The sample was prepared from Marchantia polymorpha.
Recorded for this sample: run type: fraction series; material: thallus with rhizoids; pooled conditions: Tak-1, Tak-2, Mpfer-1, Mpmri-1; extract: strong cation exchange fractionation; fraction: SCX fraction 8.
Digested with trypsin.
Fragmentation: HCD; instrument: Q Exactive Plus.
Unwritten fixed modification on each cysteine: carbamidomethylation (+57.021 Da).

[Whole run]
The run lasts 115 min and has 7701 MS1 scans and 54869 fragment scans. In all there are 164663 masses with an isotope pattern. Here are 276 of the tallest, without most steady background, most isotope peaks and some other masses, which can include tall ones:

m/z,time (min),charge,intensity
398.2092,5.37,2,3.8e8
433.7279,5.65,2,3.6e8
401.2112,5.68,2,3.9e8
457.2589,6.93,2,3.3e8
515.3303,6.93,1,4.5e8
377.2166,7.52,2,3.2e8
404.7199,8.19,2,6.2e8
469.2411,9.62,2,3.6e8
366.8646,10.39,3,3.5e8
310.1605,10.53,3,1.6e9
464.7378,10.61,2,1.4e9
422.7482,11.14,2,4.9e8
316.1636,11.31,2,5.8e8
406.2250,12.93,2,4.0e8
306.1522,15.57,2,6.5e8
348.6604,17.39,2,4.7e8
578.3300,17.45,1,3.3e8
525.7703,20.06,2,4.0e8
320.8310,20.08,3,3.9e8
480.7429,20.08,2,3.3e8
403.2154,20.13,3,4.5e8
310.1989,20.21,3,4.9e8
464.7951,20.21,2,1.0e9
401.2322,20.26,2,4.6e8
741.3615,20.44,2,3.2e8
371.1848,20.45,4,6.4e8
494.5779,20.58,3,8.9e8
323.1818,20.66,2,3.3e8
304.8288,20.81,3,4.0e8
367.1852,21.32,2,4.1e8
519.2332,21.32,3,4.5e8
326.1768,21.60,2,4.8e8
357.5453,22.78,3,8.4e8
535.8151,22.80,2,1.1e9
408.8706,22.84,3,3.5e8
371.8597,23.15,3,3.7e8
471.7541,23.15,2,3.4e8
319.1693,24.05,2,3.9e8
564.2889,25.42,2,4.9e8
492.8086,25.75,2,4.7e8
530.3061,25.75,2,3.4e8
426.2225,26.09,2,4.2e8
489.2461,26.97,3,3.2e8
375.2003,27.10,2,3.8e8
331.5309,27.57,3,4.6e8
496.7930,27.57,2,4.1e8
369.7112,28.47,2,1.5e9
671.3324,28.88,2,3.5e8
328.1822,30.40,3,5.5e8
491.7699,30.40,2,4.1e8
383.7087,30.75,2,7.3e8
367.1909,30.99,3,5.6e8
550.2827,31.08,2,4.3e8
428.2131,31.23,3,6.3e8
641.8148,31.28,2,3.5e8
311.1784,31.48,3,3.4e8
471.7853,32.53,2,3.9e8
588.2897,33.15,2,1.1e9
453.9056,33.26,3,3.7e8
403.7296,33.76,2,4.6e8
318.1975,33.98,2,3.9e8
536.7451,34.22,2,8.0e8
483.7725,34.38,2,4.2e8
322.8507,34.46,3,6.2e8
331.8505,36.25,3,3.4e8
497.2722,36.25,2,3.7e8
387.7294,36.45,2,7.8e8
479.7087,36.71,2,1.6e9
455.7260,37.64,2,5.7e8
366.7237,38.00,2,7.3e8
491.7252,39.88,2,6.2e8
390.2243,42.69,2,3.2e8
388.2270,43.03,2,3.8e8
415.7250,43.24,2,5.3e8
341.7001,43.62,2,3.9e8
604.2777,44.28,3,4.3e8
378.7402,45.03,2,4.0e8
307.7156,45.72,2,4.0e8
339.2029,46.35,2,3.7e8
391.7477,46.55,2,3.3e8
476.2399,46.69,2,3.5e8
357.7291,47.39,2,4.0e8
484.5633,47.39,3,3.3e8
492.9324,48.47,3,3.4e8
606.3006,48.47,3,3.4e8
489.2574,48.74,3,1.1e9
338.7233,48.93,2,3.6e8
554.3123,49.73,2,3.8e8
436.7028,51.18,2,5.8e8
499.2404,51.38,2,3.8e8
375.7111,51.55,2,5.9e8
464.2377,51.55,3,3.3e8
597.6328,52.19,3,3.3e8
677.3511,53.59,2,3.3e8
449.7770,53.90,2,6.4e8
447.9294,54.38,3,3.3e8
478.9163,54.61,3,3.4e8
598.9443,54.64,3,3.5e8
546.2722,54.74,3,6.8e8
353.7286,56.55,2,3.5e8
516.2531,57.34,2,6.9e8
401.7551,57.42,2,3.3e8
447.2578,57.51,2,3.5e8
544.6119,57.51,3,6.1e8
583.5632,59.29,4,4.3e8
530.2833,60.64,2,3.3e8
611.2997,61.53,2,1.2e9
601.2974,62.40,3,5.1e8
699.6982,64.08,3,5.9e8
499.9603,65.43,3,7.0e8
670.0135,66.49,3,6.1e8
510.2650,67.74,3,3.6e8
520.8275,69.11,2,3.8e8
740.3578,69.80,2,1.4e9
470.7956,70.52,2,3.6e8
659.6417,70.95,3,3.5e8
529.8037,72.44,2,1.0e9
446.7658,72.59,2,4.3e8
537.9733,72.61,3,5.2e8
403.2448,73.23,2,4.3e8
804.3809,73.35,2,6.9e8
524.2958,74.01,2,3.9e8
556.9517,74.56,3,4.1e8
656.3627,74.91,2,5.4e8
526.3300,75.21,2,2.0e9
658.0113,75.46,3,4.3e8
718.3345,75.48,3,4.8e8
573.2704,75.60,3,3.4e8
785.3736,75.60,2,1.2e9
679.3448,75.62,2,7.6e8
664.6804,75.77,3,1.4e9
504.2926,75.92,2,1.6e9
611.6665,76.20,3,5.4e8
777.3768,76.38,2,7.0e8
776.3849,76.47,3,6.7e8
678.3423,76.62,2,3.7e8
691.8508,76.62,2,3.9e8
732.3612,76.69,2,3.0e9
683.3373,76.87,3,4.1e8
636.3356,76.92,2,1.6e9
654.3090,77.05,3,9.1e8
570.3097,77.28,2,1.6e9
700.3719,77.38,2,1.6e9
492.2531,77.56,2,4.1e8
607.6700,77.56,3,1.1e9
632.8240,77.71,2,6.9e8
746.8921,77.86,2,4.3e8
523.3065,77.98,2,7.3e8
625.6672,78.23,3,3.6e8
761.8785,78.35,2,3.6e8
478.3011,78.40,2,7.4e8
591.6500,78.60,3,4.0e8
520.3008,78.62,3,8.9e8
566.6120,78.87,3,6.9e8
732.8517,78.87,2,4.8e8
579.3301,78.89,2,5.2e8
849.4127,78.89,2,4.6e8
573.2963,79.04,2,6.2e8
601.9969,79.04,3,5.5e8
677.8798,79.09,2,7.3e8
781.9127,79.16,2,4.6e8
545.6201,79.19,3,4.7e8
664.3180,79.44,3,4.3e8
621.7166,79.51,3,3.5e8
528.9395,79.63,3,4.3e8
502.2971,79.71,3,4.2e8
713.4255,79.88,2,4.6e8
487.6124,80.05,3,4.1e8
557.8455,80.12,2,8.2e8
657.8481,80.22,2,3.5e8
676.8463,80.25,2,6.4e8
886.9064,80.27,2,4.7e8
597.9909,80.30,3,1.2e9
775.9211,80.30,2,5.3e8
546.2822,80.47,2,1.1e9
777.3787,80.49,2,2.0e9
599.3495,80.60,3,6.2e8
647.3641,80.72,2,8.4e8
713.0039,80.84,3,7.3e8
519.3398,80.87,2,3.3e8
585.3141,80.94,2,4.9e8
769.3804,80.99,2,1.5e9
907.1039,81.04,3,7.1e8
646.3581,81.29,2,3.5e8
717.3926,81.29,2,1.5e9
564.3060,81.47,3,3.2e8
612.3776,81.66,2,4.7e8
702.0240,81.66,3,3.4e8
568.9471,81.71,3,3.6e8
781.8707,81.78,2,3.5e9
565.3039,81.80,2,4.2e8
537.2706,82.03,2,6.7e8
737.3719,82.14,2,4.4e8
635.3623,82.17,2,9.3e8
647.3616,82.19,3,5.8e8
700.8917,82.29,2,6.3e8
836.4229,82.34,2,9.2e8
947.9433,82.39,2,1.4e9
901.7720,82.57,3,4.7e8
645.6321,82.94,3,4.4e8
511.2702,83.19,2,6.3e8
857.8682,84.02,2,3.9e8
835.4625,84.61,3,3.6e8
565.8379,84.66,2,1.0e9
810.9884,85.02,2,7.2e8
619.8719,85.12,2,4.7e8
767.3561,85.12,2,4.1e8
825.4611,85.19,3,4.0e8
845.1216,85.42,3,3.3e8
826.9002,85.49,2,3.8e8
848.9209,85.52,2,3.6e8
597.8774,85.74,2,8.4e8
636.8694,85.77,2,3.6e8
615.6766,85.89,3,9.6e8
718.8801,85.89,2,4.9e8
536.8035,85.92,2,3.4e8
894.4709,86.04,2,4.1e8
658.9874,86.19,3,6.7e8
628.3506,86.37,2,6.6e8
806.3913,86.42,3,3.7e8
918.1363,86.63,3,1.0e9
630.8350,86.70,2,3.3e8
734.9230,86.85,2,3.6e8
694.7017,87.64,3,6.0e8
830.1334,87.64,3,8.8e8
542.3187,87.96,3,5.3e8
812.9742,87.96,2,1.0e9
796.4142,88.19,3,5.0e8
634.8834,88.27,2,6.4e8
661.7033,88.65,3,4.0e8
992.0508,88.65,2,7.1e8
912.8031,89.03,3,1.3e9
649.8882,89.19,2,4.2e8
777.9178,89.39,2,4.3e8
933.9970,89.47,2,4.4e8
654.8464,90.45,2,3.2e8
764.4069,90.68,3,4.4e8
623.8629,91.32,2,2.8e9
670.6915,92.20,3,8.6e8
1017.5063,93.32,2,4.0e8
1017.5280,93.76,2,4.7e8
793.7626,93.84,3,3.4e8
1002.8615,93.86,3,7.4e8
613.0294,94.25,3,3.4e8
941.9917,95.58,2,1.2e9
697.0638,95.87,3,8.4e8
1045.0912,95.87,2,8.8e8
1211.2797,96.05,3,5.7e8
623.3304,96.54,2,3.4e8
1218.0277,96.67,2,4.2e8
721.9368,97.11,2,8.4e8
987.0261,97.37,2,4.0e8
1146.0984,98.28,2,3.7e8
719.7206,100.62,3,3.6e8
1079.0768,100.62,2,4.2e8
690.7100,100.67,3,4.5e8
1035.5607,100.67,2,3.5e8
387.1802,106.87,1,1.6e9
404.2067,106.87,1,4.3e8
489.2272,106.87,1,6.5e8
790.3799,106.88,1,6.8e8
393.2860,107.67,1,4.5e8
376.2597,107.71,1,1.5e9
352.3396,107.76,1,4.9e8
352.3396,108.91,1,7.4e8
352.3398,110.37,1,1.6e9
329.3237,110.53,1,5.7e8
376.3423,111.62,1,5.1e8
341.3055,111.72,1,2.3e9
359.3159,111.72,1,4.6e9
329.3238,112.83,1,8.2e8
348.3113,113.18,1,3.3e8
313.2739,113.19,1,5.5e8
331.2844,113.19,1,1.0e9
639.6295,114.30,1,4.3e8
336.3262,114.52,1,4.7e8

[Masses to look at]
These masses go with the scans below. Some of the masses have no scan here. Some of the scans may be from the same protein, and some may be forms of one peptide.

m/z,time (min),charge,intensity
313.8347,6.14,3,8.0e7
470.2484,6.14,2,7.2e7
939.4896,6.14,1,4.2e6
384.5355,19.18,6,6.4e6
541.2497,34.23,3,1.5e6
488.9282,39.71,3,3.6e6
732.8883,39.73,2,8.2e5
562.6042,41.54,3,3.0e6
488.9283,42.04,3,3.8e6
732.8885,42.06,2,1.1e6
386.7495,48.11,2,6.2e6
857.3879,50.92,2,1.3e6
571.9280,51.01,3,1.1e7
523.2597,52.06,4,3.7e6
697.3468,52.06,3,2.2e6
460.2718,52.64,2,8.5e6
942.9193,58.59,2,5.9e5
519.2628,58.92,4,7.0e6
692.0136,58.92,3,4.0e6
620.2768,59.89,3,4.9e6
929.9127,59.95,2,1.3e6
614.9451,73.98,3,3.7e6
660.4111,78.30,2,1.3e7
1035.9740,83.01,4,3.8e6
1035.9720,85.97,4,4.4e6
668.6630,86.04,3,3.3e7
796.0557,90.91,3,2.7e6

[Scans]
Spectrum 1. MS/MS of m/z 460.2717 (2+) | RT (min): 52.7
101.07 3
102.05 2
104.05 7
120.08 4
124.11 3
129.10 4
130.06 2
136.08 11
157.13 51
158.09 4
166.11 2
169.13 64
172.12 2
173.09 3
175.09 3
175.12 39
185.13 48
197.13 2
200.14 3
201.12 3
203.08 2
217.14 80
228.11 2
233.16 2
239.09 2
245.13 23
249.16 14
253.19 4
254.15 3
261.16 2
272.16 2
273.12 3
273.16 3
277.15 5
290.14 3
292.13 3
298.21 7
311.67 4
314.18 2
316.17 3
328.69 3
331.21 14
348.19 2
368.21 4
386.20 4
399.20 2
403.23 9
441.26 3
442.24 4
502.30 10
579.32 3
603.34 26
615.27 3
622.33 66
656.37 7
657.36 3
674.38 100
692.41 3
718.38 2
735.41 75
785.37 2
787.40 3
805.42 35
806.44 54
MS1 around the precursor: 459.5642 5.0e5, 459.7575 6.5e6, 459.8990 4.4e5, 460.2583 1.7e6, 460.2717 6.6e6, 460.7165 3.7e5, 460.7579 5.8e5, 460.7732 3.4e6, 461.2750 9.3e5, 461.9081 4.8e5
Interpretation: LALYQGVR
Confidence: 99%
Alternatives: none close
Assigned peaks: {"101.07": "immonium Q", "136.08": "immonium Y", "157.13": "a2", "158.09": "y1-NH3", "175.12": "y1", "185.13": "b2", "249.16": "internal LY-CO", "277.15": "internal LY", "292.13": "internal YQ", "298.21": "b3", "311.67": "y5^2", "314.18": "y3-NH3", "331.21": "y3", "348.19": "internal ALY", "368.21": "y6^2", "441.26": "y4-H2O", "442.24": "y4-NH3", "622.33": "y5", "718.38": "y6-NH3", "735.41": "y6", "806.44": "y7"}

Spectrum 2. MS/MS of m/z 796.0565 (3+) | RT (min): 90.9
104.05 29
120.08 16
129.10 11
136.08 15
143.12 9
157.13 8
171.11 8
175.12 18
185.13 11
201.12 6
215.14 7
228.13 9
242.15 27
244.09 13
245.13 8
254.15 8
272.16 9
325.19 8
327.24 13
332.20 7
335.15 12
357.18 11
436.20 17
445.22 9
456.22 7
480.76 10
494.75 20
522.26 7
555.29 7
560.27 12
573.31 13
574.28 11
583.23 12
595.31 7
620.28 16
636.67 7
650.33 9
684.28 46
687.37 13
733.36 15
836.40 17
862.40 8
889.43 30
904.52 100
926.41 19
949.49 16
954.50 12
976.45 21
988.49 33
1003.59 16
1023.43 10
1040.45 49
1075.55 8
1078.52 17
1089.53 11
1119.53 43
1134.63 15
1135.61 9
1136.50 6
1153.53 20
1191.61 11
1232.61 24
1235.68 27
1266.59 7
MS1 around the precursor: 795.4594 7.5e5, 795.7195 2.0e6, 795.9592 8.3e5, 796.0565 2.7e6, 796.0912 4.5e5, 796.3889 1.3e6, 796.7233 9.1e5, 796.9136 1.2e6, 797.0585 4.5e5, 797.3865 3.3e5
Interpretation: no reliable match
Seems to contain ions of: VATELELWQEAFR, charge 2, m/z 796.41; its peaks: b2 171.11, y1 175.12, b3 272.16, y5 650.33, y6 836.40, y7 949.49, y8 1078.52, y9 1191.61

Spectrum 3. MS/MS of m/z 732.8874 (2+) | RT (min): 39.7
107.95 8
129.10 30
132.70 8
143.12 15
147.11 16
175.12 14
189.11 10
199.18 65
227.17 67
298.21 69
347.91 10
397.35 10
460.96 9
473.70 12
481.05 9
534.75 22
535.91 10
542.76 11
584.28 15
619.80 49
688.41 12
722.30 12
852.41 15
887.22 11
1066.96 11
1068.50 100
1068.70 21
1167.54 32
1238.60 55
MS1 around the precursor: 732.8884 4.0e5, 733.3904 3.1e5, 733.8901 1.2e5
Interpretation: LLAVSEENNYGKK
Confidence: 90%
Alternatives: none close
Assigned peaks: {"129.10": "y1-H2O", "147.11": "y1", "199.18": "a2", "227.17": "b2", "298.21": "b3", "534.75": "y9^2", "584.28": "y10^2", "619.80": "y11^2", "852.41": "y7", "1068.50": "y9", "1167.54": "y10", "1238.60": "y11"}

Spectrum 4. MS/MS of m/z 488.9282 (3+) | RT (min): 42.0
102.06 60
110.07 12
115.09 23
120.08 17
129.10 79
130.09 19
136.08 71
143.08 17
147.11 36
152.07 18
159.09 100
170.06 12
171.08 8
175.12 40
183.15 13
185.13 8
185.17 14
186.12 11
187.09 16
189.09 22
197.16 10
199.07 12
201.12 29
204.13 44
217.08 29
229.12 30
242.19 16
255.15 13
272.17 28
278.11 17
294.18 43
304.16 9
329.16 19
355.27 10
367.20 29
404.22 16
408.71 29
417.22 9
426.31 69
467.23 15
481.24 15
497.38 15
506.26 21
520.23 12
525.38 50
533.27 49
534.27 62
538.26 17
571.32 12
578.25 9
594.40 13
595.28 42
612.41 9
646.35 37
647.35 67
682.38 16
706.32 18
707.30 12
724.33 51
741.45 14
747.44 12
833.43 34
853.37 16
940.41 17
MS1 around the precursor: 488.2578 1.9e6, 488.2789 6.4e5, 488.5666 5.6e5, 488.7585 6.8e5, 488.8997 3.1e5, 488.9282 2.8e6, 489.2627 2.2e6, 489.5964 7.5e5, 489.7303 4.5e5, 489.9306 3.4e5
Interpretation: KLLAVSEENNYGK
Confidence: 99%
Alternatives: none close
Assigned peaks: {"102.06": "immonium E", "129.10": "y1-H2O", "130.09": "y1-NH3", "136.08": "immonium Y", "147.11": "y1", "186.12": "y2-H2O", "204.13": "y2", "242.19": "b2", "355.27": "b3", "367.20": "y3", "426.31": "b4", "481.24": "y4", "497.38": "a5", "520.23": "y9^2", "525.38": "b5", "578.25": "y5-NH3", "594.40": "b6-H2O", "595.28": "y5", "612.41": "b6", "706.32": "y6-H2O", "707.30": "y6-NH3", "724.33": "y6", "741.45": "b7", "853.37": "y7", "940.41": "y8"}

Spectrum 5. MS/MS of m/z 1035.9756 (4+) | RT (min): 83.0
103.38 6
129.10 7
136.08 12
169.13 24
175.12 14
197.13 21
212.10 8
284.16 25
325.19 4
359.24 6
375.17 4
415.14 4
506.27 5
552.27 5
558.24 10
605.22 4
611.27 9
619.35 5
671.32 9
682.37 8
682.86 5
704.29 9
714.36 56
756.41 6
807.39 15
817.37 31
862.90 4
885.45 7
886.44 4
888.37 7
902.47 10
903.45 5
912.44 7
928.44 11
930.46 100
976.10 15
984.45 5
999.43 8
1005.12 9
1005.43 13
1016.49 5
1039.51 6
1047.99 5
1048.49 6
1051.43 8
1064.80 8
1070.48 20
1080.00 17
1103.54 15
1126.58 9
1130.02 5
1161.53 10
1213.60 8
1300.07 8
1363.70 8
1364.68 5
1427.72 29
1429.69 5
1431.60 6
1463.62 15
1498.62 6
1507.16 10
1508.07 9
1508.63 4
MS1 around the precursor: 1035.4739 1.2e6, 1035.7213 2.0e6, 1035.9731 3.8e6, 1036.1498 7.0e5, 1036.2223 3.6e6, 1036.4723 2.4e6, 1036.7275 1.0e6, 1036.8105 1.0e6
Interpretation: MKDEAELIPVSPDDGGYYSSENQGEPNISMEHLM[Oxidation]AIR via the M+2 peak
Confidence: 99%
Alternatives: none close
Assigned peaks: {"136.08": "immonium Y", "169.13": "internal PV-CO", "175.12": "y1", "197.13": "internal PV", "212.10": "internal PN", "284.16": "internal PVS", "325.19": "internal PNI", "359.24": "y3", "375.17": "b3", "415.14": "internal SPDD", "506.27": "y4", "552.27": "y9^2", "605.22": "internal PDDGGY", "611.27": "internal PVSPDD", "619.35": "y5", "704.29": "b6", "714.36": "y12^2", "756.41": "y6", "807.39": "y14^2", "817.37": "b7", "862.90": "y15-NH3^2", "885.45": "y7", "902.47": "a8", "912.44": "b8-H2O", "928.44": "y16^2", "930.46": "b8", "976.10": "y26^3", "984.45": "y17-NH3^2", "1005.12": "y27^3", "1016.49": "y8", "1047.99": "y19-CH4SO^2", "1048.49": "y19-CH4SO^2 iso1", "1070.48": "y29^3", "1080.00": "y19^2", "1103.54": "y9", "1126.58": "b10", "1161.53": "y20^2", "1213.60": "b11", "1300.07": "y23^2", "1427.72": "y12", "1463.62": "y26^2", "1498.62": "y27-NH3^2", "1507.16": "y27^2"}

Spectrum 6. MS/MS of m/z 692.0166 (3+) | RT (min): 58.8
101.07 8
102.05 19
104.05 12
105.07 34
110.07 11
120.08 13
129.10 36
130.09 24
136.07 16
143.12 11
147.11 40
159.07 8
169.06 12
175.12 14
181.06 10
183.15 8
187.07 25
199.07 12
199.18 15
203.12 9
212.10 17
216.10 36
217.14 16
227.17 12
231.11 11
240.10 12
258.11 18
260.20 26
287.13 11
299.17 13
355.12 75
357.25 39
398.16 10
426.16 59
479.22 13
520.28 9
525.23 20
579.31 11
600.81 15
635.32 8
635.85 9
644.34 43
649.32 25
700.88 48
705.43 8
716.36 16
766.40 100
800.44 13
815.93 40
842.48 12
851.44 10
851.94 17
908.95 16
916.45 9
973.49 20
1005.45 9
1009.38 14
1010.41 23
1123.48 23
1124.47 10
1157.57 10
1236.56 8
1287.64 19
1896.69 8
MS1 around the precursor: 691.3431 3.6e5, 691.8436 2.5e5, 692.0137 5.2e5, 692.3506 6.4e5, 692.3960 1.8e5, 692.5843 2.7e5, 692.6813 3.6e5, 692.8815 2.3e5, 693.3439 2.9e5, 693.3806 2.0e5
Interpretation: EGADAVMLSGETAHGKYPLK
Confidence: 99%
Alternatives: none close
Assigned peaks: {"102.05": "a1", "104.05": "immonium M", "110.07": "immonium H", "129.10": "y1-H2O", "130.09": "y1-NH3", "136.07": "immonium Y", "147.11": "y1", "159.07": "a2", "169.06": "b2-H2O", "187.07": "b2", "203.12": "internal VM-CO", "231.11": "internal VM", "240.10": "b3-H2O", "258.11": "b3", "260.20": "y2", "355.12": "b4-H2O", "357.25": "y3", "426.16": "b5-H2O", "525.23": "b6-H2O", "600.81": "y11^2", "644.34": "y12^2", "700.88": "y13^2", "705.43": "y6", "766.40": "y14^2", "815.93": "y15^2", "842.48": "y7", "851.44": "y16^2", "851.94": "y16^2 iso1"}

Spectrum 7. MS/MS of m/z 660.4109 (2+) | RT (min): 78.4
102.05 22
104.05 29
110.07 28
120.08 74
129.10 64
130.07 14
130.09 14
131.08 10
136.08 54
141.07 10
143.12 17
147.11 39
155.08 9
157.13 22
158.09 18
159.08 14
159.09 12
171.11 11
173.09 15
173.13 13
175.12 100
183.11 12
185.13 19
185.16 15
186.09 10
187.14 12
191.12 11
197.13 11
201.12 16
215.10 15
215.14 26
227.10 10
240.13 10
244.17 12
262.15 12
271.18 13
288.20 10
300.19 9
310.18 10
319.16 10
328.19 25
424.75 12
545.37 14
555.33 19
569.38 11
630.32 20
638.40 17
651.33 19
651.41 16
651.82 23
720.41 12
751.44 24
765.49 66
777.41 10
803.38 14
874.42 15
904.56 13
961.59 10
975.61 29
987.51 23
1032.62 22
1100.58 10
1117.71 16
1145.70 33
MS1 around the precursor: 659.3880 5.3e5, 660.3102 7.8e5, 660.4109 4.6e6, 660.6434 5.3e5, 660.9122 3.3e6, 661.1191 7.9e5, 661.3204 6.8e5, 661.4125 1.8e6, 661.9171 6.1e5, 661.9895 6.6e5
Interpretation: [Acetyl]-ATIARPVPIALR
Confidence: 99%
Alternatives: none close
Assigned peaks: {"158.09": "y1-NH3", "175.12": "y1", "215.10": "b2", "271.18": "y2-NH3", "288.20": "y2", "300.19": "a3", "310.18": "b3-H2O", "328.19": "b3", "424.75": "b8^2", "555.33": "b5", "569.38": "y5", "651.41": "precursor-H2O^2", "751.44": "b7", "765.49": "y7", "904.56": "y8-NH3", "961.59": "b9", "975.61": "y9-NH3", "1032.62": "b10", "1117.71": "a11", "1145.70": "b11"}

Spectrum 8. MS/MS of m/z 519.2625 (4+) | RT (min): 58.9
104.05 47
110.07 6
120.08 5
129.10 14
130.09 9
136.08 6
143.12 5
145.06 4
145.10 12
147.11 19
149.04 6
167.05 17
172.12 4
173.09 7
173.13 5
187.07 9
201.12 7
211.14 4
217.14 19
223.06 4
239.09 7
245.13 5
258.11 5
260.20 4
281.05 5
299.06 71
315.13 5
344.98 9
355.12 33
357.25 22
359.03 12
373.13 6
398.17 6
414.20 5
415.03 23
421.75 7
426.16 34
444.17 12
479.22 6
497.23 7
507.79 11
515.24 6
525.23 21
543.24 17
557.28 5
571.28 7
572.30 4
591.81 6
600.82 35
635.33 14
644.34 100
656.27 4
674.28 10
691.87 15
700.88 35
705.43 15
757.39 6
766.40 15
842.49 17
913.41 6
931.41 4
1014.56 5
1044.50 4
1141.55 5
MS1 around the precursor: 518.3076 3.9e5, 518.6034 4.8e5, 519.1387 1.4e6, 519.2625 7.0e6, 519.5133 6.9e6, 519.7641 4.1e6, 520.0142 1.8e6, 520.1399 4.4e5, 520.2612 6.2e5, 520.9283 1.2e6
Same neutral mass as scan 6, at another charge and at about the same time. Shared peaks include scan 6's y2, y3, y6, y7, y11^2, y12^2, y13^2 and y14^2.
Interpretation: EGADAVMLSGETAHGKYPLK
Confidence: 99%
Alternatives: none close
Assigned peaks: {"104.05": "immonium M", "110.07": "immonium H", "129.10": "y1-H2O", "130.09": "y1-NH3", "136.08": "immonium Y", "145.06": "internal SG", "145.10": "internal TA-CO", "147.11": "y1", "173.09": "internal TA", "173.13": "internal LS-CO", "187.07": "b2", "201.12": "internal LS", "211.14": "internal PL", "217.14": "internal ML-CO", "245.13": "internal ML", "258.11": "b3", "260.20": "y2", "315.13": "internal GADA", "355.12": "b4-H2O", "357.25": "y3", "373.13": "b4", "421.75": "y7^2", "426.16": "b5-H2O", "444.17": "b5", "507.79": "y9^2", "515.24": "a6", "525.23": "b6-H2O", "543.24": "b6", "591.81": "y11-H2O^2", "600.82": "y11^2", "635.33": "y12-H2O^2", "644.34": "y12^2", "656.27": "b7-H2O", "674.28": "b7", "691.87": "y13-H2O^2", "700.88": "y13^2", "705.43": "y6", "757.39": "y14-H2O^2", "766.40": "y14^2", "842.49": "y7", "913.41": "b10-H2O", "931.41": "b10"}

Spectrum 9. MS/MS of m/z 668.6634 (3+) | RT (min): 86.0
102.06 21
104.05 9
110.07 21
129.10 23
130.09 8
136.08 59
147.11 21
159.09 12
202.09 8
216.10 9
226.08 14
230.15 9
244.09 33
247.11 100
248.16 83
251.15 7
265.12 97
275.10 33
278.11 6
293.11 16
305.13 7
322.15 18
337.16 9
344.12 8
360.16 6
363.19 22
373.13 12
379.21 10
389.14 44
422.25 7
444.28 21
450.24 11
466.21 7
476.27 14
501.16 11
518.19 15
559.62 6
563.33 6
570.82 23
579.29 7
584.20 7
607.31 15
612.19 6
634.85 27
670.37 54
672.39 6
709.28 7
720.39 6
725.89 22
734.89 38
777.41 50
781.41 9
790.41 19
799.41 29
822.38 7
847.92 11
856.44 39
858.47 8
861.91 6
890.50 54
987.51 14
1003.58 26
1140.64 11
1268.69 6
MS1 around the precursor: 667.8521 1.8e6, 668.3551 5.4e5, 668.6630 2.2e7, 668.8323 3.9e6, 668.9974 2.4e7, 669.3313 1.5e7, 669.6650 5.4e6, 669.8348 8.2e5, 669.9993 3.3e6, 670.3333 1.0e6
Interpretation: EYNEEAGAHIIGLMLDTK
Confidence: 99%
Alternatives: none close
Assigned peaks: {"102.06": "a1", "104.05": "immonium M", "110.07": "immonium H", "129.10": "y1-H2O", "130.09": "y1-NH3", "136.08": "immonium Y", "147.11": "y1", "216.10": "internal NE-CO", "226.08": "internal NE-H2O", "230.15": "y2-H2O", "244.09": "internal NE", "248.16": "y2", "251.15": "internal HI", "265.12": "a2", "275.10": "b2-H2O", "278.11": "internal YN", "293.11": "b2", "360.16": "internal MLD", "363.19": "y3", "373.13": "internal NEE", "379.21": "internal GAHI", "389.14": "b3-H2O", "476.27": "y4", "518.19": "b4-H2O", "570.82": "y10^2", "607.31": "y5", "634.85": "y12^2", "670.37": "y13^2", "720.39": "y6", "725.89": "y14-H2O^2", "734.89": "y14^2", "777.41": "y7", "790.41": "y15-H2O^2", "799.41": "y15^2", "847.92": "y16-NH3^2", "856.44": "y16^2", "890.50": "y8", "1003.58": "y9", "1140.64": "y10", "1268.69": "y12"}

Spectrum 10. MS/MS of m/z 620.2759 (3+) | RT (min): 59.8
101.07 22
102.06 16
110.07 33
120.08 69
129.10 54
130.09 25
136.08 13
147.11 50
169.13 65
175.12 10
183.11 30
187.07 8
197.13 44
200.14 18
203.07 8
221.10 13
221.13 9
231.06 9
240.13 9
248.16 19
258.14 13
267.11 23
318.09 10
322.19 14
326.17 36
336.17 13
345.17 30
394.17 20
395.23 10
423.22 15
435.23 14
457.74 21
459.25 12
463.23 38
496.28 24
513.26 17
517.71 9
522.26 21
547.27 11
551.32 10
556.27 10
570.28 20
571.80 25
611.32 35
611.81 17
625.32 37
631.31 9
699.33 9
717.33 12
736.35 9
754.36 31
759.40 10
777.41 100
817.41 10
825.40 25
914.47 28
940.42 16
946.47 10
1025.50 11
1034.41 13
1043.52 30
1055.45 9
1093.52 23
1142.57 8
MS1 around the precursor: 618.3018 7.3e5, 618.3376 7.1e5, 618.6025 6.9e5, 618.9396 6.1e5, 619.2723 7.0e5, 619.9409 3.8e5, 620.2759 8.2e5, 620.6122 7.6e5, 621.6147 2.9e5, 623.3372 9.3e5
Interpretation: ALHM[Oxidation]TFSDDAEETFTK
Confidence: 99%
Alternatives: none close
Assigned peaks: {"102.06": "immonium E", "110.07": "immonium H", "120.08": "immonium F", "129.10": "y1-H2O", "130.09": "y1-NH3", "147.11": "y1", "248.16": "y2", "318.09": "internal SDD", "322.19": "b3", "395.23": "y3", "496.28": "y4", "517.71": "b9^2", "570.28": "b5", "625.32": "y5", "699.33": "b6-H2O", "717.33": "b6", "736.35": "y6-H2O", "754.36": "y6", "825.40": "y7", "940.42": "y8", "1034.41": "b9", "1055.45": "y9"}

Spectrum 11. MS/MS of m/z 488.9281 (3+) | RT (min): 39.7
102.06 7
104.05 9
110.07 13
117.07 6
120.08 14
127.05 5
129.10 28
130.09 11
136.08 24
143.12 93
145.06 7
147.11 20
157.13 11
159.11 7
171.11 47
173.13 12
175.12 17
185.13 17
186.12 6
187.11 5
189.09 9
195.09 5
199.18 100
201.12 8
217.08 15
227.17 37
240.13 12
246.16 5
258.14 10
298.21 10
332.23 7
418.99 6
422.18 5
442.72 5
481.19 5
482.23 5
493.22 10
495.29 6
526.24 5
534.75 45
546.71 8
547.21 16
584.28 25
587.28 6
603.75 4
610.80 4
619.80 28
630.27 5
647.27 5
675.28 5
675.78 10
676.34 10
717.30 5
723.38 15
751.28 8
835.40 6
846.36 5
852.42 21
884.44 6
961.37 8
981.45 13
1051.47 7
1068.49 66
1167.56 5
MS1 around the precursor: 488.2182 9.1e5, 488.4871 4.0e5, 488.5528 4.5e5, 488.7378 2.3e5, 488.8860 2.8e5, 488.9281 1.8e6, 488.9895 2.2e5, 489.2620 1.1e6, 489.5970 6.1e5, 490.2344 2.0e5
The same neutral mass as scan 3, at another charge and at about the same time. Recurring here: that scan's b3, y1, y7, y9, y9^2, y10, y10^2 and y11^2.
Interpretation: LLAVSEENNYGKK
Confidence: 99%
Alternatives: none close
Assigned peaks: {"102.06": "immonium E", "129.10": "y1-H2O", "130.09": "y1-NH3", "136.08": "immonium Y", "147.11": "y1", "157.13": "internal LA-CO", "159.11": "internal VS-CO", "185.13": "internal LA", "186.12": "internal GK", "187.11": "internal VS", "189.09": "internal SE-CO", "199.18": "a2", "217.08": "internal SE", "227.17": "b2", "298.21": "b3", "332.23": "y3", "482.23": "y8-H2O^2", "495.29": "y4", "534.75": "y9^2", "584.28": "y10^2", "610.80": "y11-H2O^2", "619.80": "y11^2", "676.34": "y12^2", "723.38": "y6", "835.40": "y7-NH3", "852.42": "y7", "981.45": "y8", "1051.47": "y9-NH3", "1068.49": "y9", "1167.56": "y10"}
Probable co-eluting peptide: LGSLMDESHASCR, charge 3, m/z 488.22; its peaks: b2 171.11, y1 175.12, b3 258.14, y3 422.18, y4 493.22, y5 630.27, y6 717.30, y8 961.37

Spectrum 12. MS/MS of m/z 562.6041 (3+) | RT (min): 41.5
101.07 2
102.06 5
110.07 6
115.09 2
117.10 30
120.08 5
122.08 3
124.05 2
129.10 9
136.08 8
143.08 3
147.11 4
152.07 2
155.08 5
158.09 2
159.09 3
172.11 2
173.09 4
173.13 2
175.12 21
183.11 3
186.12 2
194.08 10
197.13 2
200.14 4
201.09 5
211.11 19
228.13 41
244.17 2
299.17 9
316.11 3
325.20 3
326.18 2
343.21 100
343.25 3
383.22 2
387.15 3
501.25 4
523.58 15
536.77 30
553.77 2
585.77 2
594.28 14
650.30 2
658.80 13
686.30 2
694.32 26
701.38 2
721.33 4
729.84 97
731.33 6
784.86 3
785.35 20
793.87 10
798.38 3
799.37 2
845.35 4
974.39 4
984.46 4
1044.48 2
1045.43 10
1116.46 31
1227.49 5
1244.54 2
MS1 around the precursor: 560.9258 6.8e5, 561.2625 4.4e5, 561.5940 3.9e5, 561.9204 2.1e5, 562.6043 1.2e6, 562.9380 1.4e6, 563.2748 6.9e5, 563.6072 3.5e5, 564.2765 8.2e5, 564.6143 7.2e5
Interpretation: VQAAEDAWNSRDPAR
Confidence: 99%
Alternatives: none close
Assigned peaks: {"101.07": "immonium Q", "102.06": "immonium E", "115.09": "internal AA-CO", "143.08": "internal AA", "158.09": "y1-NH3", "159.09": "immonium W", "172.11": "y3^2", "173.09": "internal AE-CO", "175.12": "y1", "200.14": "a2", "201.09": "internal AE", "211.11": "b2-NH3", "228.13": "b2", "299.17": "b3", "316.11": "internal AED", "325.20": "y3-H2O", "326.18": "y3-NH3", "343.21": "y3", "387.15": "internal AAED", "501.25": "y8^2", "536.77": "y9^2", "585.77": "y10-NH3^2", "594.28": "y10^2", "650.30": "y11-NH3^2", "658.80": "y11^2", "694.32": "y12^2", "721.33": "y13-NH3^2", "729.84": "y13^2", "784.86": "y14-H2O^2", "785.35": "y14-NH3^2", "793.87": "y14^2", "798.38": "y7-NH3", "984.46": "y8-NH3"}

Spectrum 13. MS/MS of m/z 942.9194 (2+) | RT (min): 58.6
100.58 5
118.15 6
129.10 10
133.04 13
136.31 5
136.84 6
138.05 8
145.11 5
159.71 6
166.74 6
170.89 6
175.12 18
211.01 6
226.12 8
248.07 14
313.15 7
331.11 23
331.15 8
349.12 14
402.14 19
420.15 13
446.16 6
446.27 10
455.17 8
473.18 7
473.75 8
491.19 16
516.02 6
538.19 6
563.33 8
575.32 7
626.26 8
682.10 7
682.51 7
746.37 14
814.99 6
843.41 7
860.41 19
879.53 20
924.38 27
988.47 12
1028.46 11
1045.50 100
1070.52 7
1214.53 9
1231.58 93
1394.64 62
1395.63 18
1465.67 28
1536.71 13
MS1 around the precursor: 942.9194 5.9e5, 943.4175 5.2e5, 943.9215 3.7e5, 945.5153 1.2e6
Interpretation: CSTAAYWGQNGNEGTLR
Confidence: 99%
Alternatives: none close
Assigned peaks: {"133.04": "a1", "175.12": "y1", "248.07": "b2", "331.11": "b3-H2O", "349.12": "b3", "402.14": "b4-H2O", "420.15": "b4", "446.27": "y4", "473.18": "b5-H2O", "491.19": "b5", "575.32": "y5", "746.37": "y7", "860.41": "y8", "988.47": "y9", "1028.46": "y10-NH3", "1045.50": "y10", "1231.58": "y11", "1394.64": "y12", "1465.67": "y13", "1536.71": "y14"}

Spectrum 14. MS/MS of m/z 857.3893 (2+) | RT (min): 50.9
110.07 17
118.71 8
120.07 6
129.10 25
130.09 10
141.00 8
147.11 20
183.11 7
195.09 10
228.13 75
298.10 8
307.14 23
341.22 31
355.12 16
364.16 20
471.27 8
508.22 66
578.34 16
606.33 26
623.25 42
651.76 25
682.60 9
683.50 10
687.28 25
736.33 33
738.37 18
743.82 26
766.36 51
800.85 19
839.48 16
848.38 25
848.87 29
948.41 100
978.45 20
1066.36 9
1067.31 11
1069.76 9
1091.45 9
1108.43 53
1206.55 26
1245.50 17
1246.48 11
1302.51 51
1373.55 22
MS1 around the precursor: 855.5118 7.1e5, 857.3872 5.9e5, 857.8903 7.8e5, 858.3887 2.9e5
Interpretation: LNLAGHCPDIDGSGCK
Confidence: 99%
Alternatives: none close
Assigned peaks: {"110.07": "immonium H", "129.10": "y1-H2O", "130.09": "y1-NH3", "147.11": "y1", "195.09": "internal GH", "228.13": "b2", "298.10": "internal HC", "307.14": "y2", "341.22": "b3", "355.12": "internal GHC", "364.16": "y3", "508.22": "y5", "578.34": "a6", "606.33": "b6", "623.25": "y6", "651.76": "y12^2", "687.28": "y13^2", "736.33": "y7", "738.37": "a7", "743.82": "y14^2", "766.36": "b7", "800.85": "y15^2", "848.38": "precursor-H2O^2", "848.87": "precursor-NH3^2", "948.41": "y9", "978.45": "b9", "1108.43": "y10", "1206.55": "b11", "1245.50": "y11", "1302.51": "y12", "1373.55": "y13"}

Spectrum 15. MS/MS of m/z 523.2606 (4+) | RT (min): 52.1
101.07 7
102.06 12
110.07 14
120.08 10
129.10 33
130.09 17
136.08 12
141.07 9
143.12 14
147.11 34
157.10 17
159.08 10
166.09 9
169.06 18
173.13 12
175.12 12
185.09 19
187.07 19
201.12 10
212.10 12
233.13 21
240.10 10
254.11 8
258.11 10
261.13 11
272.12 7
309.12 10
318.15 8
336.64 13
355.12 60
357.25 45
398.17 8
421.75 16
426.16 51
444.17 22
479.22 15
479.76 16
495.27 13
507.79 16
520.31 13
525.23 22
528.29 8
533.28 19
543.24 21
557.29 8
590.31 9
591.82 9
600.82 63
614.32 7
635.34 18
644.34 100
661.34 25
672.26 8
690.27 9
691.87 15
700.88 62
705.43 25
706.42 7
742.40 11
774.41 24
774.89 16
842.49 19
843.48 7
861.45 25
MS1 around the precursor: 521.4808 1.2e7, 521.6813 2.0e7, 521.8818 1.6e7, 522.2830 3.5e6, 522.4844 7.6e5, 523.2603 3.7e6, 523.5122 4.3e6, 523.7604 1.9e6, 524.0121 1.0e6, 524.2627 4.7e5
Against scan 6, the neutral mass is about 15.99 Da heavier. Shared peaks include that scan's b3, y1, y3, y6, y7, y11^2, y12^2 and y13^2.
Interpretation: EGADAVM[Oxidation]LSGETAHGKYPLK
Confidence: 99%
Alternatives: none close
Assigned peaks: {"102.06": "a1", "110.07": "immonium H", "129.10": "y1-H2O", "130.09": "y1-NH3", "136.08": "immonium Y", "147.11": "y1", "159.08": "a2", "169.06": "b2-H2O", "173.13": "internal LS-CO", "187.07": "b2", "201.12": "internal LS", "233.13": "internal M[Oxidation]L-CO", "240.10": "b3-H2O", "258.11": "b3", "261.13": "internal M[Oxidation]L", "318.15": "internal AVM[Oxidation]", "355.12": "b4-H2O", "357.25": "y3", "421.75": "y7^2", "426.16": "b5-H2O", "444.17": "b5", "507.79": "y9^2", "520.31": "y4", "525.23": "b6-H2O", "543.24": "b6", "591.82": "y11-H2O^2", "600.82": "y11^2", "644.34": "y12^2", "672.26": "b7-H2O", "690.27": "b7", "691.87": "y13-H2O^2", "700.88": "y13^2", "705.43": "y6", "842.49": "y7"}

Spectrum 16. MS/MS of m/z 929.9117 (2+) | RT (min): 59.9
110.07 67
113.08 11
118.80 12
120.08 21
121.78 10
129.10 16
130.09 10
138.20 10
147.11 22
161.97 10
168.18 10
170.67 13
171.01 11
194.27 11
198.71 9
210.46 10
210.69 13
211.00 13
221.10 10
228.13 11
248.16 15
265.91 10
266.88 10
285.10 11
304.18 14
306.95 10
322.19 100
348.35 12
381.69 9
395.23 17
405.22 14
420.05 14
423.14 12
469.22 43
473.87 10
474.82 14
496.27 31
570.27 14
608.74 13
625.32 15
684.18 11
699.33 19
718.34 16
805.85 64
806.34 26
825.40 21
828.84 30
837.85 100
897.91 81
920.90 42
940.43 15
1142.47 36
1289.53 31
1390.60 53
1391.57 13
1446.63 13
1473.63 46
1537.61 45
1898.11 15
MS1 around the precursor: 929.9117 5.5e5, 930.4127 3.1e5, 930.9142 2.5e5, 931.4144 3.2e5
The same neutral mass as scan 10, at another charge and at about the same time. Recurring here: that scan's b5, y1, y2, y3, y4, y5, y7 and y8.
Interpretation: ALHM[Oxidation]TFSDDAEETFTK
Confidence: 99%
Alternatives: none close
Assigned peaks: {"110.07": "immonium H", "120.08": "immonium F", "129.10": "y1-H2O", "130.09": "y1-NH3", "147.11": "y1", "248.16": "y2", "285.10": "internal HM[Oxidation]", "304.18": "b3-H2O", "322.19": "b3", "395.23": "y3", "405.22": "b4-CH4SO", "469.22": "b4", "496.27": "y4", "570.27": "b5", "608.74": "b11-H2O^2", "625.32": "y5", "699.33": "b6-H2O", "805.85": "y14-CH4SO^2", "806.34": "b14^2", "825.40": "y7", "828.84": "y14-H2O^2", "837.85": "y14^2", "897.91": "precursor-CH4SO^2", "920.90": "precursor-H2O^2", "940.43": "y8", "1142.47": "y10", "1289.53": "y11", "1390.60": "y12", "1473.63": "y13-CH4SO"}

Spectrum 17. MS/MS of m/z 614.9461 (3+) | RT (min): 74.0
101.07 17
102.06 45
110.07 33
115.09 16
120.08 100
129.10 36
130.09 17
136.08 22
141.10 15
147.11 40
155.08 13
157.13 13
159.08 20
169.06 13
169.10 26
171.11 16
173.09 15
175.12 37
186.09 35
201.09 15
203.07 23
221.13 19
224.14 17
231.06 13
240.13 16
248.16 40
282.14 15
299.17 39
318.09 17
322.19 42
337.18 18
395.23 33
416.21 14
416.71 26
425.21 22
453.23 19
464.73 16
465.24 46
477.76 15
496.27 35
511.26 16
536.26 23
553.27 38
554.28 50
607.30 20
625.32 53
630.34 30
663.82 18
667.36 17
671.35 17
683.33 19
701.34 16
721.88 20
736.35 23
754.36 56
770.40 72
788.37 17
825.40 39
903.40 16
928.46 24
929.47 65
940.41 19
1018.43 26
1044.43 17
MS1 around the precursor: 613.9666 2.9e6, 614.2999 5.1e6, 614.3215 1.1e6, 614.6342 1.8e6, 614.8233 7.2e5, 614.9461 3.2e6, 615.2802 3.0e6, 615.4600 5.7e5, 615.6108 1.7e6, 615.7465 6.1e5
Relative to scan 10, the neutral mass is about 15.99 Da lighter. The peaks in common include scan 10's y1, y2, y3, y4, y5, y6, y7 and y8. Shifted by that mass: that scan's b5 to 554.28, b6 to 701.34, b9 to 1018.43.
Interpretation: ALHMTFSDDAEETFTK
Confidence: 99%
Alternatives: none close
Assigned peaks: {"102.06": "immonium E", "110.07": "immonium H", "120.08": "immonium F", "129.10": "y1-H2O", "130.09": "y1-NH3", "147.11": "y1", "157.13": "a2", "173.09": "internal AE-CO", "201.09": "internal AE", "203.07": "internal SD", "231.06": "internal DD", "248.16": "y2", "318.09": "internal SDD", "322.19": "b3", "395.23": "y3", "453.23": "b4", "496.27": "y4", "536.26": "b5-H2O", "554.28": "b5", "607.30": "y5-H2O", "625.32": "y5", "683.33": "b6-H2O", "701.34": "b6", "736.35": "y6-H2O", "754.36": "y6", "788.37": "b7", "825.40": "y7", "903.40": "b8", "940.41": "y8", "1018.43": "b9"}

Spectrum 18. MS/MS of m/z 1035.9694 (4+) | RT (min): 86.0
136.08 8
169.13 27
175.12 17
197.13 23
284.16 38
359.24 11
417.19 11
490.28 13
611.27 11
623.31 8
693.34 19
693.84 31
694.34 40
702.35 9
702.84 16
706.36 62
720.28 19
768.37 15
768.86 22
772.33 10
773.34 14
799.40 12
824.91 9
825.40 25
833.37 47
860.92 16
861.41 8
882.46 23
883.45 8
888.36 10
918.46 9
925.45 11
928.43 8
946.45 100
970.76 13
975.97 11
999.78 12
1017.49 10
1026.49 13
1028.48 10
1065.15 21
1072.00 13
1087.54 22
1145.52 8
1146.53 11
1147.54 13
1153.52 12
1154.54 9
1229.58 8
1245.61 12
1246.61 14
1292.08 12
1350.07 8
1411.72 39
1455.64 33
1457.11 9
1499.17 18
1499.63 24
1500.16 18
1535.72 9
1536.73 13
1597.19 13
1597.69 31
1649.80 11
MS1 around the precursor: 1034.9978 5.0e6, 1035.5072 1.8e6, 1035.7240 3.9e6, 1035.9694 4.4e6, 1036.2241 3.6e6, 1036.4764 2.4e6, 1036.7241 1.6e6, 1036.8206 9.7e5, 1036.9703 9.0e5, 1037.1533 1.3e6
Interpretation: M[Oxidation]KDEAELIPVSPDDGGYYSSENQGEPNISMEHLMAIR via the M+2 peak
Confidence: 90%
Alternatives: none close
Assigned peaks: {"136.08": "immonium Y", "169.13": "internal PV-CO", "175.12": "y1", "197.13": "internal PV", "284.16": "internal PVS", "359.24": "y3", "417.19": "b7^2", "490.28": "y4", "611.27": "internal PVSPDD", "706.36": "y12^2", "720.28": "b6", "799.40": "y14^2", "833.37": "b7", "882.46": "b8-CH4SO", "918.46": "a8", "928.43": "b8-H2O", "946.45": "b8", "970.76": "y26^3", "999.78": "y27^3", "1028.48": "y18^2", "1065.15": "y29^3", "1072.00": "y19^2", "1087.54": "y9", "1153.52": "y20^2", "1292.08": "y23^2", "1411.72": "y12", "1455.64": "y26^2"}

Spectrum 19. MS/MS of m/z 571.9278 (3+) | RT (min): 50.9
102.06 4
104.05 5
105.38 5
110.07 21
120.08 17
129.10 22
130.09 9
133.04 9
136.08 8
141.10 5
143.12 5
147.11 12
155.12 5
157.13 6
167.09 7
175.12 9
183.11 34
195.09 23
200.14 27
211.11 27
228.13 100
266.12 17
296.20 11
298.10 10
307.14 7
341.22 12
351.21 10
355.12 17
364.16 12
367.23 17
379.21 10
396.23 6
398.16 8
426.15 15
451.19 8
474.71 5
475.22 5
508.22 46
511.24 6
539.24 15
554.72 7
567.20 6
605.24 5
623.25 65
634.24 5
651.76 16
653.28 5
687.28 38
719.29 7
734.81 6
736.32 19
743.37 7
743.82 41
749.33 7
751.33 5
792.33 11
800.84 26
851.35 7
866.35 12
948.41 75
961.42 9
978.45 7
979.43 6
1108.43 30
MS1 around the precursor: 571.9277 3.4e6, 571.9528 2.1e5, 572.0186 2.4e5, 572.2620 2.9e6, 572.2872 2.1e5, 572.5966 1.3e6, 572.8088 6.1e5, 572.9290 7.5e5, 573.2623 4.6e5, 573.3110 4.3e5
Same neutral mass as scan 14, in a different charge state and at about the same time. The peaks in common include scan 14's y6, y7, y9, y10, y12^2, y13^2, y14^2 and y15^2.
Interpretation: LNLAGHCPDIDGSGCK
Confidence: 99%
Alternatives: none close
Assigned peaks: {"110.07": "immonium H", "129.10": "y1-H2O", "130.09": "y1-NH3", "133.04": "immonium C(cam)", "147.11": "y1", "167.09": "internal GH-CO", "195.09": "internal GH", "200.14": "a2", "211.11": "b2-NH3", "228.13": "b2", "266.12": "internal AGH", "298.10": "internal HC", "307.14": "y2", "341.22": "b3", "355.12": "internal GHC", "364.16": "y3", "379.21": "internal LAGH", "426.15": "internal AGHC", "451.19": "y4", "474.71": "y9^2", "508.22": "y5", "554.72": "y10^2", "623.25": "y6", "651.76": "y12^2", "687.28": "y13^2", "734.81": "y14-H2O^2", "736.32": "y7", "743.82": "y14^2", "749.33": "b7-NH3", "792.33": "y15-NH3^2", "800.84": "y15^2", "851.35": "y8", "948.41": "y9", "961.42": "b9-NH3", "1108.43": "y10"}

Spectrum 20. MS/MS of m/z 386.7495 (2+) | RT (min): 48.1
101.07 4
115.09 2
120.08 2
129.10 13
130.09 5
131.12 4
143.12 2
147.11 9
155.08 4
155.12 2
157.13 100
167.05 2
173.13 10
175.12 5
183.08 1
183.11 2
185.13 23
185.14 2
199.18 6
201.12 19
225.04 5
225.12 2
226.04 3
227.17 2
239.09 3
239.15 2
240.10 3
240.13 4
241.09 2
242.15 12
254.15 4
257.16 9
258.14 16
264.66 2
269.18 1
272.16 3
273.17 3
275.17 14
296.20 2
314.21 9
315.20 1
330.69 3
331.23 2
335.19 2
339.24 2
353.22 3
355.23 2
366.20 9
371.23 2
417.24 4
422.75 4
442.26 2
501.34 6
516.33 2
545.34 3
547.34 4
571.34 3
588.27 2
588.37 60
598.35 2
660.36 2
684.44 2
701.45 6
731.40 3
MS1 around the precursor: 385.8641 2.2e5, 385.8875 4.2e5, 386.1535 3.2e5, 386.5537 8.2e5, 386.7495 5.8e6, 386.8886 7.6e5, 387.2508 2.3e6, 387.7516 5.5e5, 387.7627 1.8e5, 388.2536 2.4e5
Interpretation: ALSILQK
Confidence: 80%
Alternatives: another sequence or form (20%)
Assigned peaks: {"101.07": "immonium Q", "129.10": "y1-H2O", "130.09": "y1-NH3", "147.11": "y1", "157.13": "a2", "173.13": "internal LS-CO", "183.11": "internal LS-H2O", "185.13": "b2", "199.18": "internal IL-CO", "201.12": "internal LS", "227.17": "internal IL", "242.15": "internal LQ", "254.15": "b3-H2O", "257.16": "y2-H2O", "258.14": "y2-NH3", "272.16": "b3", "275.17": "y2", "296.20": "internal LSI-H2O", "314.21": "internal LSI", "355.23": "internal ILQ", "442.26": "internal SILQ", "501.34": "y4", "571.34": "y5-NH3", "588.37": "y5", "701.45": "y6"}

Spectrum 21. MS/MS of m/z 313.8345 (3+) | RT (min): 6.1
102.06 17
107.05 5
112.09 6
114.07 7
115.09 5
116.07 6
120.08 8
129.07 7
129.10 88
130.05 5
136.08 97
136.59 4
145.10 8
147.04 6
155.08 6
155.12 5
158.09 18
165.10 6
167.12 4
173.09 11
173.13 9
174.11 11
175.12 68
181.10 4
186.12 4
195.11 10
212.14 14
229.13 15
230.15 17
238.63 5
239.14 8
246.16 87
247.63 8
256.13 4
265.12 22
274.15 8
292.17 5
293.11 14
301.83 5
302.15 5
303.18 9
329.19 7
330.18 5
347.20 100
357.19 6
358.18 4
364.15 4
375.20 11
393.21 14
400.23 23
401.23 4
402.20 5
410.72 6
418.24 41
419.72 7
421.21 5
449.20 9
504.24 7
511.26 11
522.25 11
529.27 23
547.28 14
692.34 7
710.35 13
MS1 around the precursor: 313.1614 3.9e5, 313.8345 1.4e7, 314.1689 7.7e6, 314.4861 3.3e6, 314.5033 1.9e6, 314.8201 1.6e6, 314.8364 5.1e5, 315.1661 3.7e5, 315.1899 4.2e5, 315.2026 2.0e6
Interpretation: TKYEATAR
Confidence: 99%
Alternatives: none close
Assigned peaks: {"102.06": "immonium E", "112.09": "immonium R-NH3", "136.08": "immonium Y", "145.10": "internal AT-CO", "155.08": "internal AT-H2O", "158.09": "y1-NH3", "165.10": "y3-H2O^2", "173.09": "internal AT", "174.11": "y3^2", "175.12": "y1", "212.14": "b2-H2O", "229.13": "y2-NH3", "230.15": "b2", "246.16": "y2", "265.12": "internal YE-CO", "292.17": "internal KY", "293.11": "internal YE", "329.19": "y3-H2O", "330.18": "y3-NH3", "347.20": "y3", "364.15": "internal YEA", "375.20": "b3-H2O", "393.21": "b3", "400.23": "y4-H2O", "410.72": "y7-H2O^2", "418.24": "y4", "419.72": "y7^2", "504.24": "b4-H2O", "522.25": "b4", "529.27": "y5-H2O", "547.28": "y5", "692.34": "y6-H2O", "710.35": "y6"}

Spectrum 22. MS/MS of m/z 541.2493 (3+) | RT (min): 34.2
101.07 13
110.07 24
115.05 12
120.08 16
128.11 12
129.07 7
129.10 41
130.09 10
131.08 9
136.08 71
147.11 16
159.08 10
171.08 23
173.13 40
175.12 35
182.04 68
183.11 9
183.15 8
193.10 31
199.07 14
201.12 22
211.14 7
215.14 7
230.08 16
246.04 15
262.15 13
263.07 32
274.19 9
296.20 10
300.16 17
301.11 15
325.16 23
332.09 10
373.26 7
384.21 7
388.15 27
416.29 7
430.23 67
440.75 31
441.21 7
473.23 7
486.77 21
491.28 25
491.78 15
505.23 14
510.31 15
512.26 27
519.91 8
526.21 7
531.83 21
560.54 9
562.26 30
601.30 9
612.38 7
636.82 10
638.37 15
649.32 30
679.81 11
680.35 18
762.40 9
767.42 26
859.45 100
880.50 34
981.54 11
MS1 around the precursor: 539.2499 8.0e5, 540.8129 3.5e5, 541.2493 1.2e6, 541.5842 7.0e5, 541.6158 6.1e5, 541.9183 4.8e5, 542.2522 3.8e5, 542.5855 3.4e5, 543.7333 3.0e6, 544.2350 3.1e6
Interpretation: DM[Oxidation]SANDIPIHAHER
Confidence: 99%
Alternatives: none close
Assigned peaks: {"110.07": "immonium H", "175.12": "y1", "199.07": "b2-CH4SO", "263.07": "b2", "301.11": "internal AND", "325.16": "y5^2", "332.09": "b3-H2O", "388.15": "internal SAND", "430.23": "y7^2", "486.77": "y8^2", "512.26": "y4", "519.91": "precursor-CH4SO^3", "601.30": "y10^2", "636.82": "y11^2", "649.32": "y5", "680.35": "y12^2", "762.40": "y6", "859.45": "y7"}

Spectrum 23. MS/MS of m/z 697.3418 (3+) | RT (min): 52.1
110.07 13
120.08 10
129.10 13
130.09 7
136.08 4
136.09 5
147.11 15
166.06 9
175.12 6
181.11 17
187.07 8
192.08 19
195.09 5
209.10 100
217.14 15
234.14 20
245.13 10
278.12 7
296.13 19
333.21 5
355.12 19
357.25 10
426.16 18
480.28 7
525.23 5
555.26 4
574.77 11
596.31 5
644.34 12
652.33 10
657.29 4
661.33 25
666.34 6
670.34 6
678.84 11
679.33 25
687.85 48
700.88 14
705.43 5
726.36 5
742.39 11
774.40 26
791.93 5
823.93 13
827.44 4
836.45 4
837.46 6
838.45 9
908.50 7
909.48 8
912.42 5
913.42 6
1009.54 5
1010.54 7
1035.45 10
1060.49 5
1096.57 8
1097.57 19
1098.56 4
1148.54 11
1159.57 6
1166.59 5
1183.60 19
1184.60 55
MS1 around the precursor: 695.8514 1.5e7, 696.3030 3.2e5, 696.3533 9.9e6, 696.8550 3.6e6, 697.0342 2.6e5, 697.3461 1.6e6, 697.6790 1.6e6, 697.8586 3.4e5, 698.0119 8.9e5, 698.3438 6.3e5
Same neutral mass as scan 15, at another charge and at about the same time. Recurring here: scan 15's b2, y1, y3, y6, y12^2 and y13^2.
Interpretation: EGADAVM[Oxidation]LSGETAHGKYPLK
Confidence: 90%
Alternatives: none close
Assigned peaks: {"110.07": "immonium H", "129.10": "y1-H2O", "130.09": "y1-NH3", "136.08": "immonium Y", "147.11": "y1", "187.07": "b2", "355.12": "b4-H2O", "357.25": "y3", "426.16": "b5-H2O", "525.23": "b6-H2O", "644.34": "y12^2", "700.88": "y13^2", "705.43": "y6", "742.39": "y14-CH4SO^2", "774.40": "y14^2", "791.93": "y15-CH4SO^2", "823.93": "y15^2", "1183.60": "y11-NH3"}
Probable co-eluting peptide: AHSSTAGIADFVSK, charge 2, m/z 695.85; its peaks: b2 209.10, y2 234.14, b3 296.13, y3 333.21, y4 480.28, y6 666.34, y8 836.45

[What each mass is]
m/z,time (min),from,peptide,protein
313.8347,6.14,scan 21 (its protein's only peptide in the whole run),TKYEATAR,UBC core domain-containing protein (A0A176WFI7) (rests on one peptide)
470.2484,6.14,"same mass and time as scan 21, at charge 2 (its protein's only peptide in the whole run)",TKYEATAR,UBC core domain-containing protein (A0A176WFI7) (rests on one peptide)
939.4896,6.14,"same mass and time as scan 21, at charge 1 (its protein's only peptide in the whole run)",TKYEATAR,UBC core domain-containing protein (A0A176WFI7) (rests on one peptide)
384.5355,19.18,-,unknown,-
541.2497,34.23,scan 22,DM[Oxidation]SANDIPIHAHER,Uncharacterized protein (A0AAF6B988)
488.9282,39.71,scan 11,LLAVSEENNYGKK,chitinase (A0A176VNE6)
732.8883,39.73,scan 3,LLAVSEENNYGKK,chitinase (A0A176VNE6)
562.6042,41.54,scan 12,VQAAEDAWNSRDPAR,Uncharacterized protein (A0AAF6B988)
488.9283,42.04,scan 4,KLLAVSEENNYGK,chitinase (A0A176VNE6)
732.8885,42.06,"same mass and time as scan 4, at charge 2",KLLAVSEENNYGK,chitinase (A0A176VNE6)
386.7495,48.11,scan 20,ALSILQK (uncertain),"Pyruvate kinase (A0AAF6BUR0), if the peptide is right"
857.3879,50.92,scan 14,LNLAGHCPDIDGSGCK,chitinase (A0A176VNE6)
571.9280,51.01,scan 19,LNLAGHCPDIDGSGCK,chitinase (A0A176VNE6)
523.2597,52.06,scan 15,EGADAVM[Oxidation]LSGETAHGKYPLK,Pyruvate kinase (A0AAF6BUR0)
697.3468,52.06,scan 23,EGADAVM[Oxidation]LSGETAHGKYPLK,Pyruvate kinase (A0AAF6BUR0)
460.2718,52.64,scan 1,LALYQGVR,Pyruvate kinase (A0AAF6BUR0)
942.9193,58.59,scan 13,CSTAAYWGQNGNEGTLR,chitinase (A0A176VNE6)
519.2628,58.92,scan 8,EGADAVMLSGETAHGKYPLK,Pyruvate kinase (A0AAF6BUR0)
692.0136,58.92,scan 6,EGADAVMLSGETAHGKYPLK,Pyruvate kinase (A0AAF6BUR0)
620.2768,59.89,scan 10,ALHM[Oxidation]TFSDDAEETFTK,Pyruvate kinase (A0AAF6BUR0)
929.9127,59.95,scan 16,ALHM[Oxidation]TFSDDAEETFTK,Pyruvate kinase (A0AAF6BUR0)
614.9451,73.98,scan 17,ALHMTFSDDAEETFTK,Pyruvate kinase (A0AAF6BUR0)
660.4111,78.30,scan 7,[Acetyl]-ATIARPVPIALR,Uncharacterized protein (A0A176VCY6)
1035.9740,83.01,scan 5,MKDEAELIPVSPDDGGYYSSENQGEPNISMEHLM[Oxidation]AIR via the M+2 peak,Pyruvate kinase (A0AAF6BUR0)
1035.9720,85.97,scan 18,M[Oxidation]KDEAELIPVSPDDGGYYSSENQGEPNISMEHLMAIR via the M+2 peak,Pyruvate kinase (A0AAF6BUR0)
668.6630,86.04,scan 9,EYNEEAGAHIIGLMLDTK,Pyruvate kinase (A0AAF6BUR0)
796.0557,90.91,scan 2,unknown,-

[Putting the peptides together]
- Scans 1, 5, 6, 8, 9, 10, 15, 16, 17, 18 and 23: 5 peptides of Pyruvate kinase (Mp_7g00420, A0AAF6BUR0). These scans cover residues 71-107, 173-190, 422-441 and 528-551 of its 603 residues. Scan 20 may belong here too.
- Scans 3, 4, 11, 13, 14 and 19: 4 peptides of chitinase (Mp_zg00570, A0A176VNE6). These scans cover residues 92-108, 135-150 and 233-246 of its 387 residues.
- Scans 12 and 22: 2 peptides of Uncharacterized protein (Mp_4g12620, A0AAF6B988). These scans cover residues 18-32 and 120-133 of its 135 residues.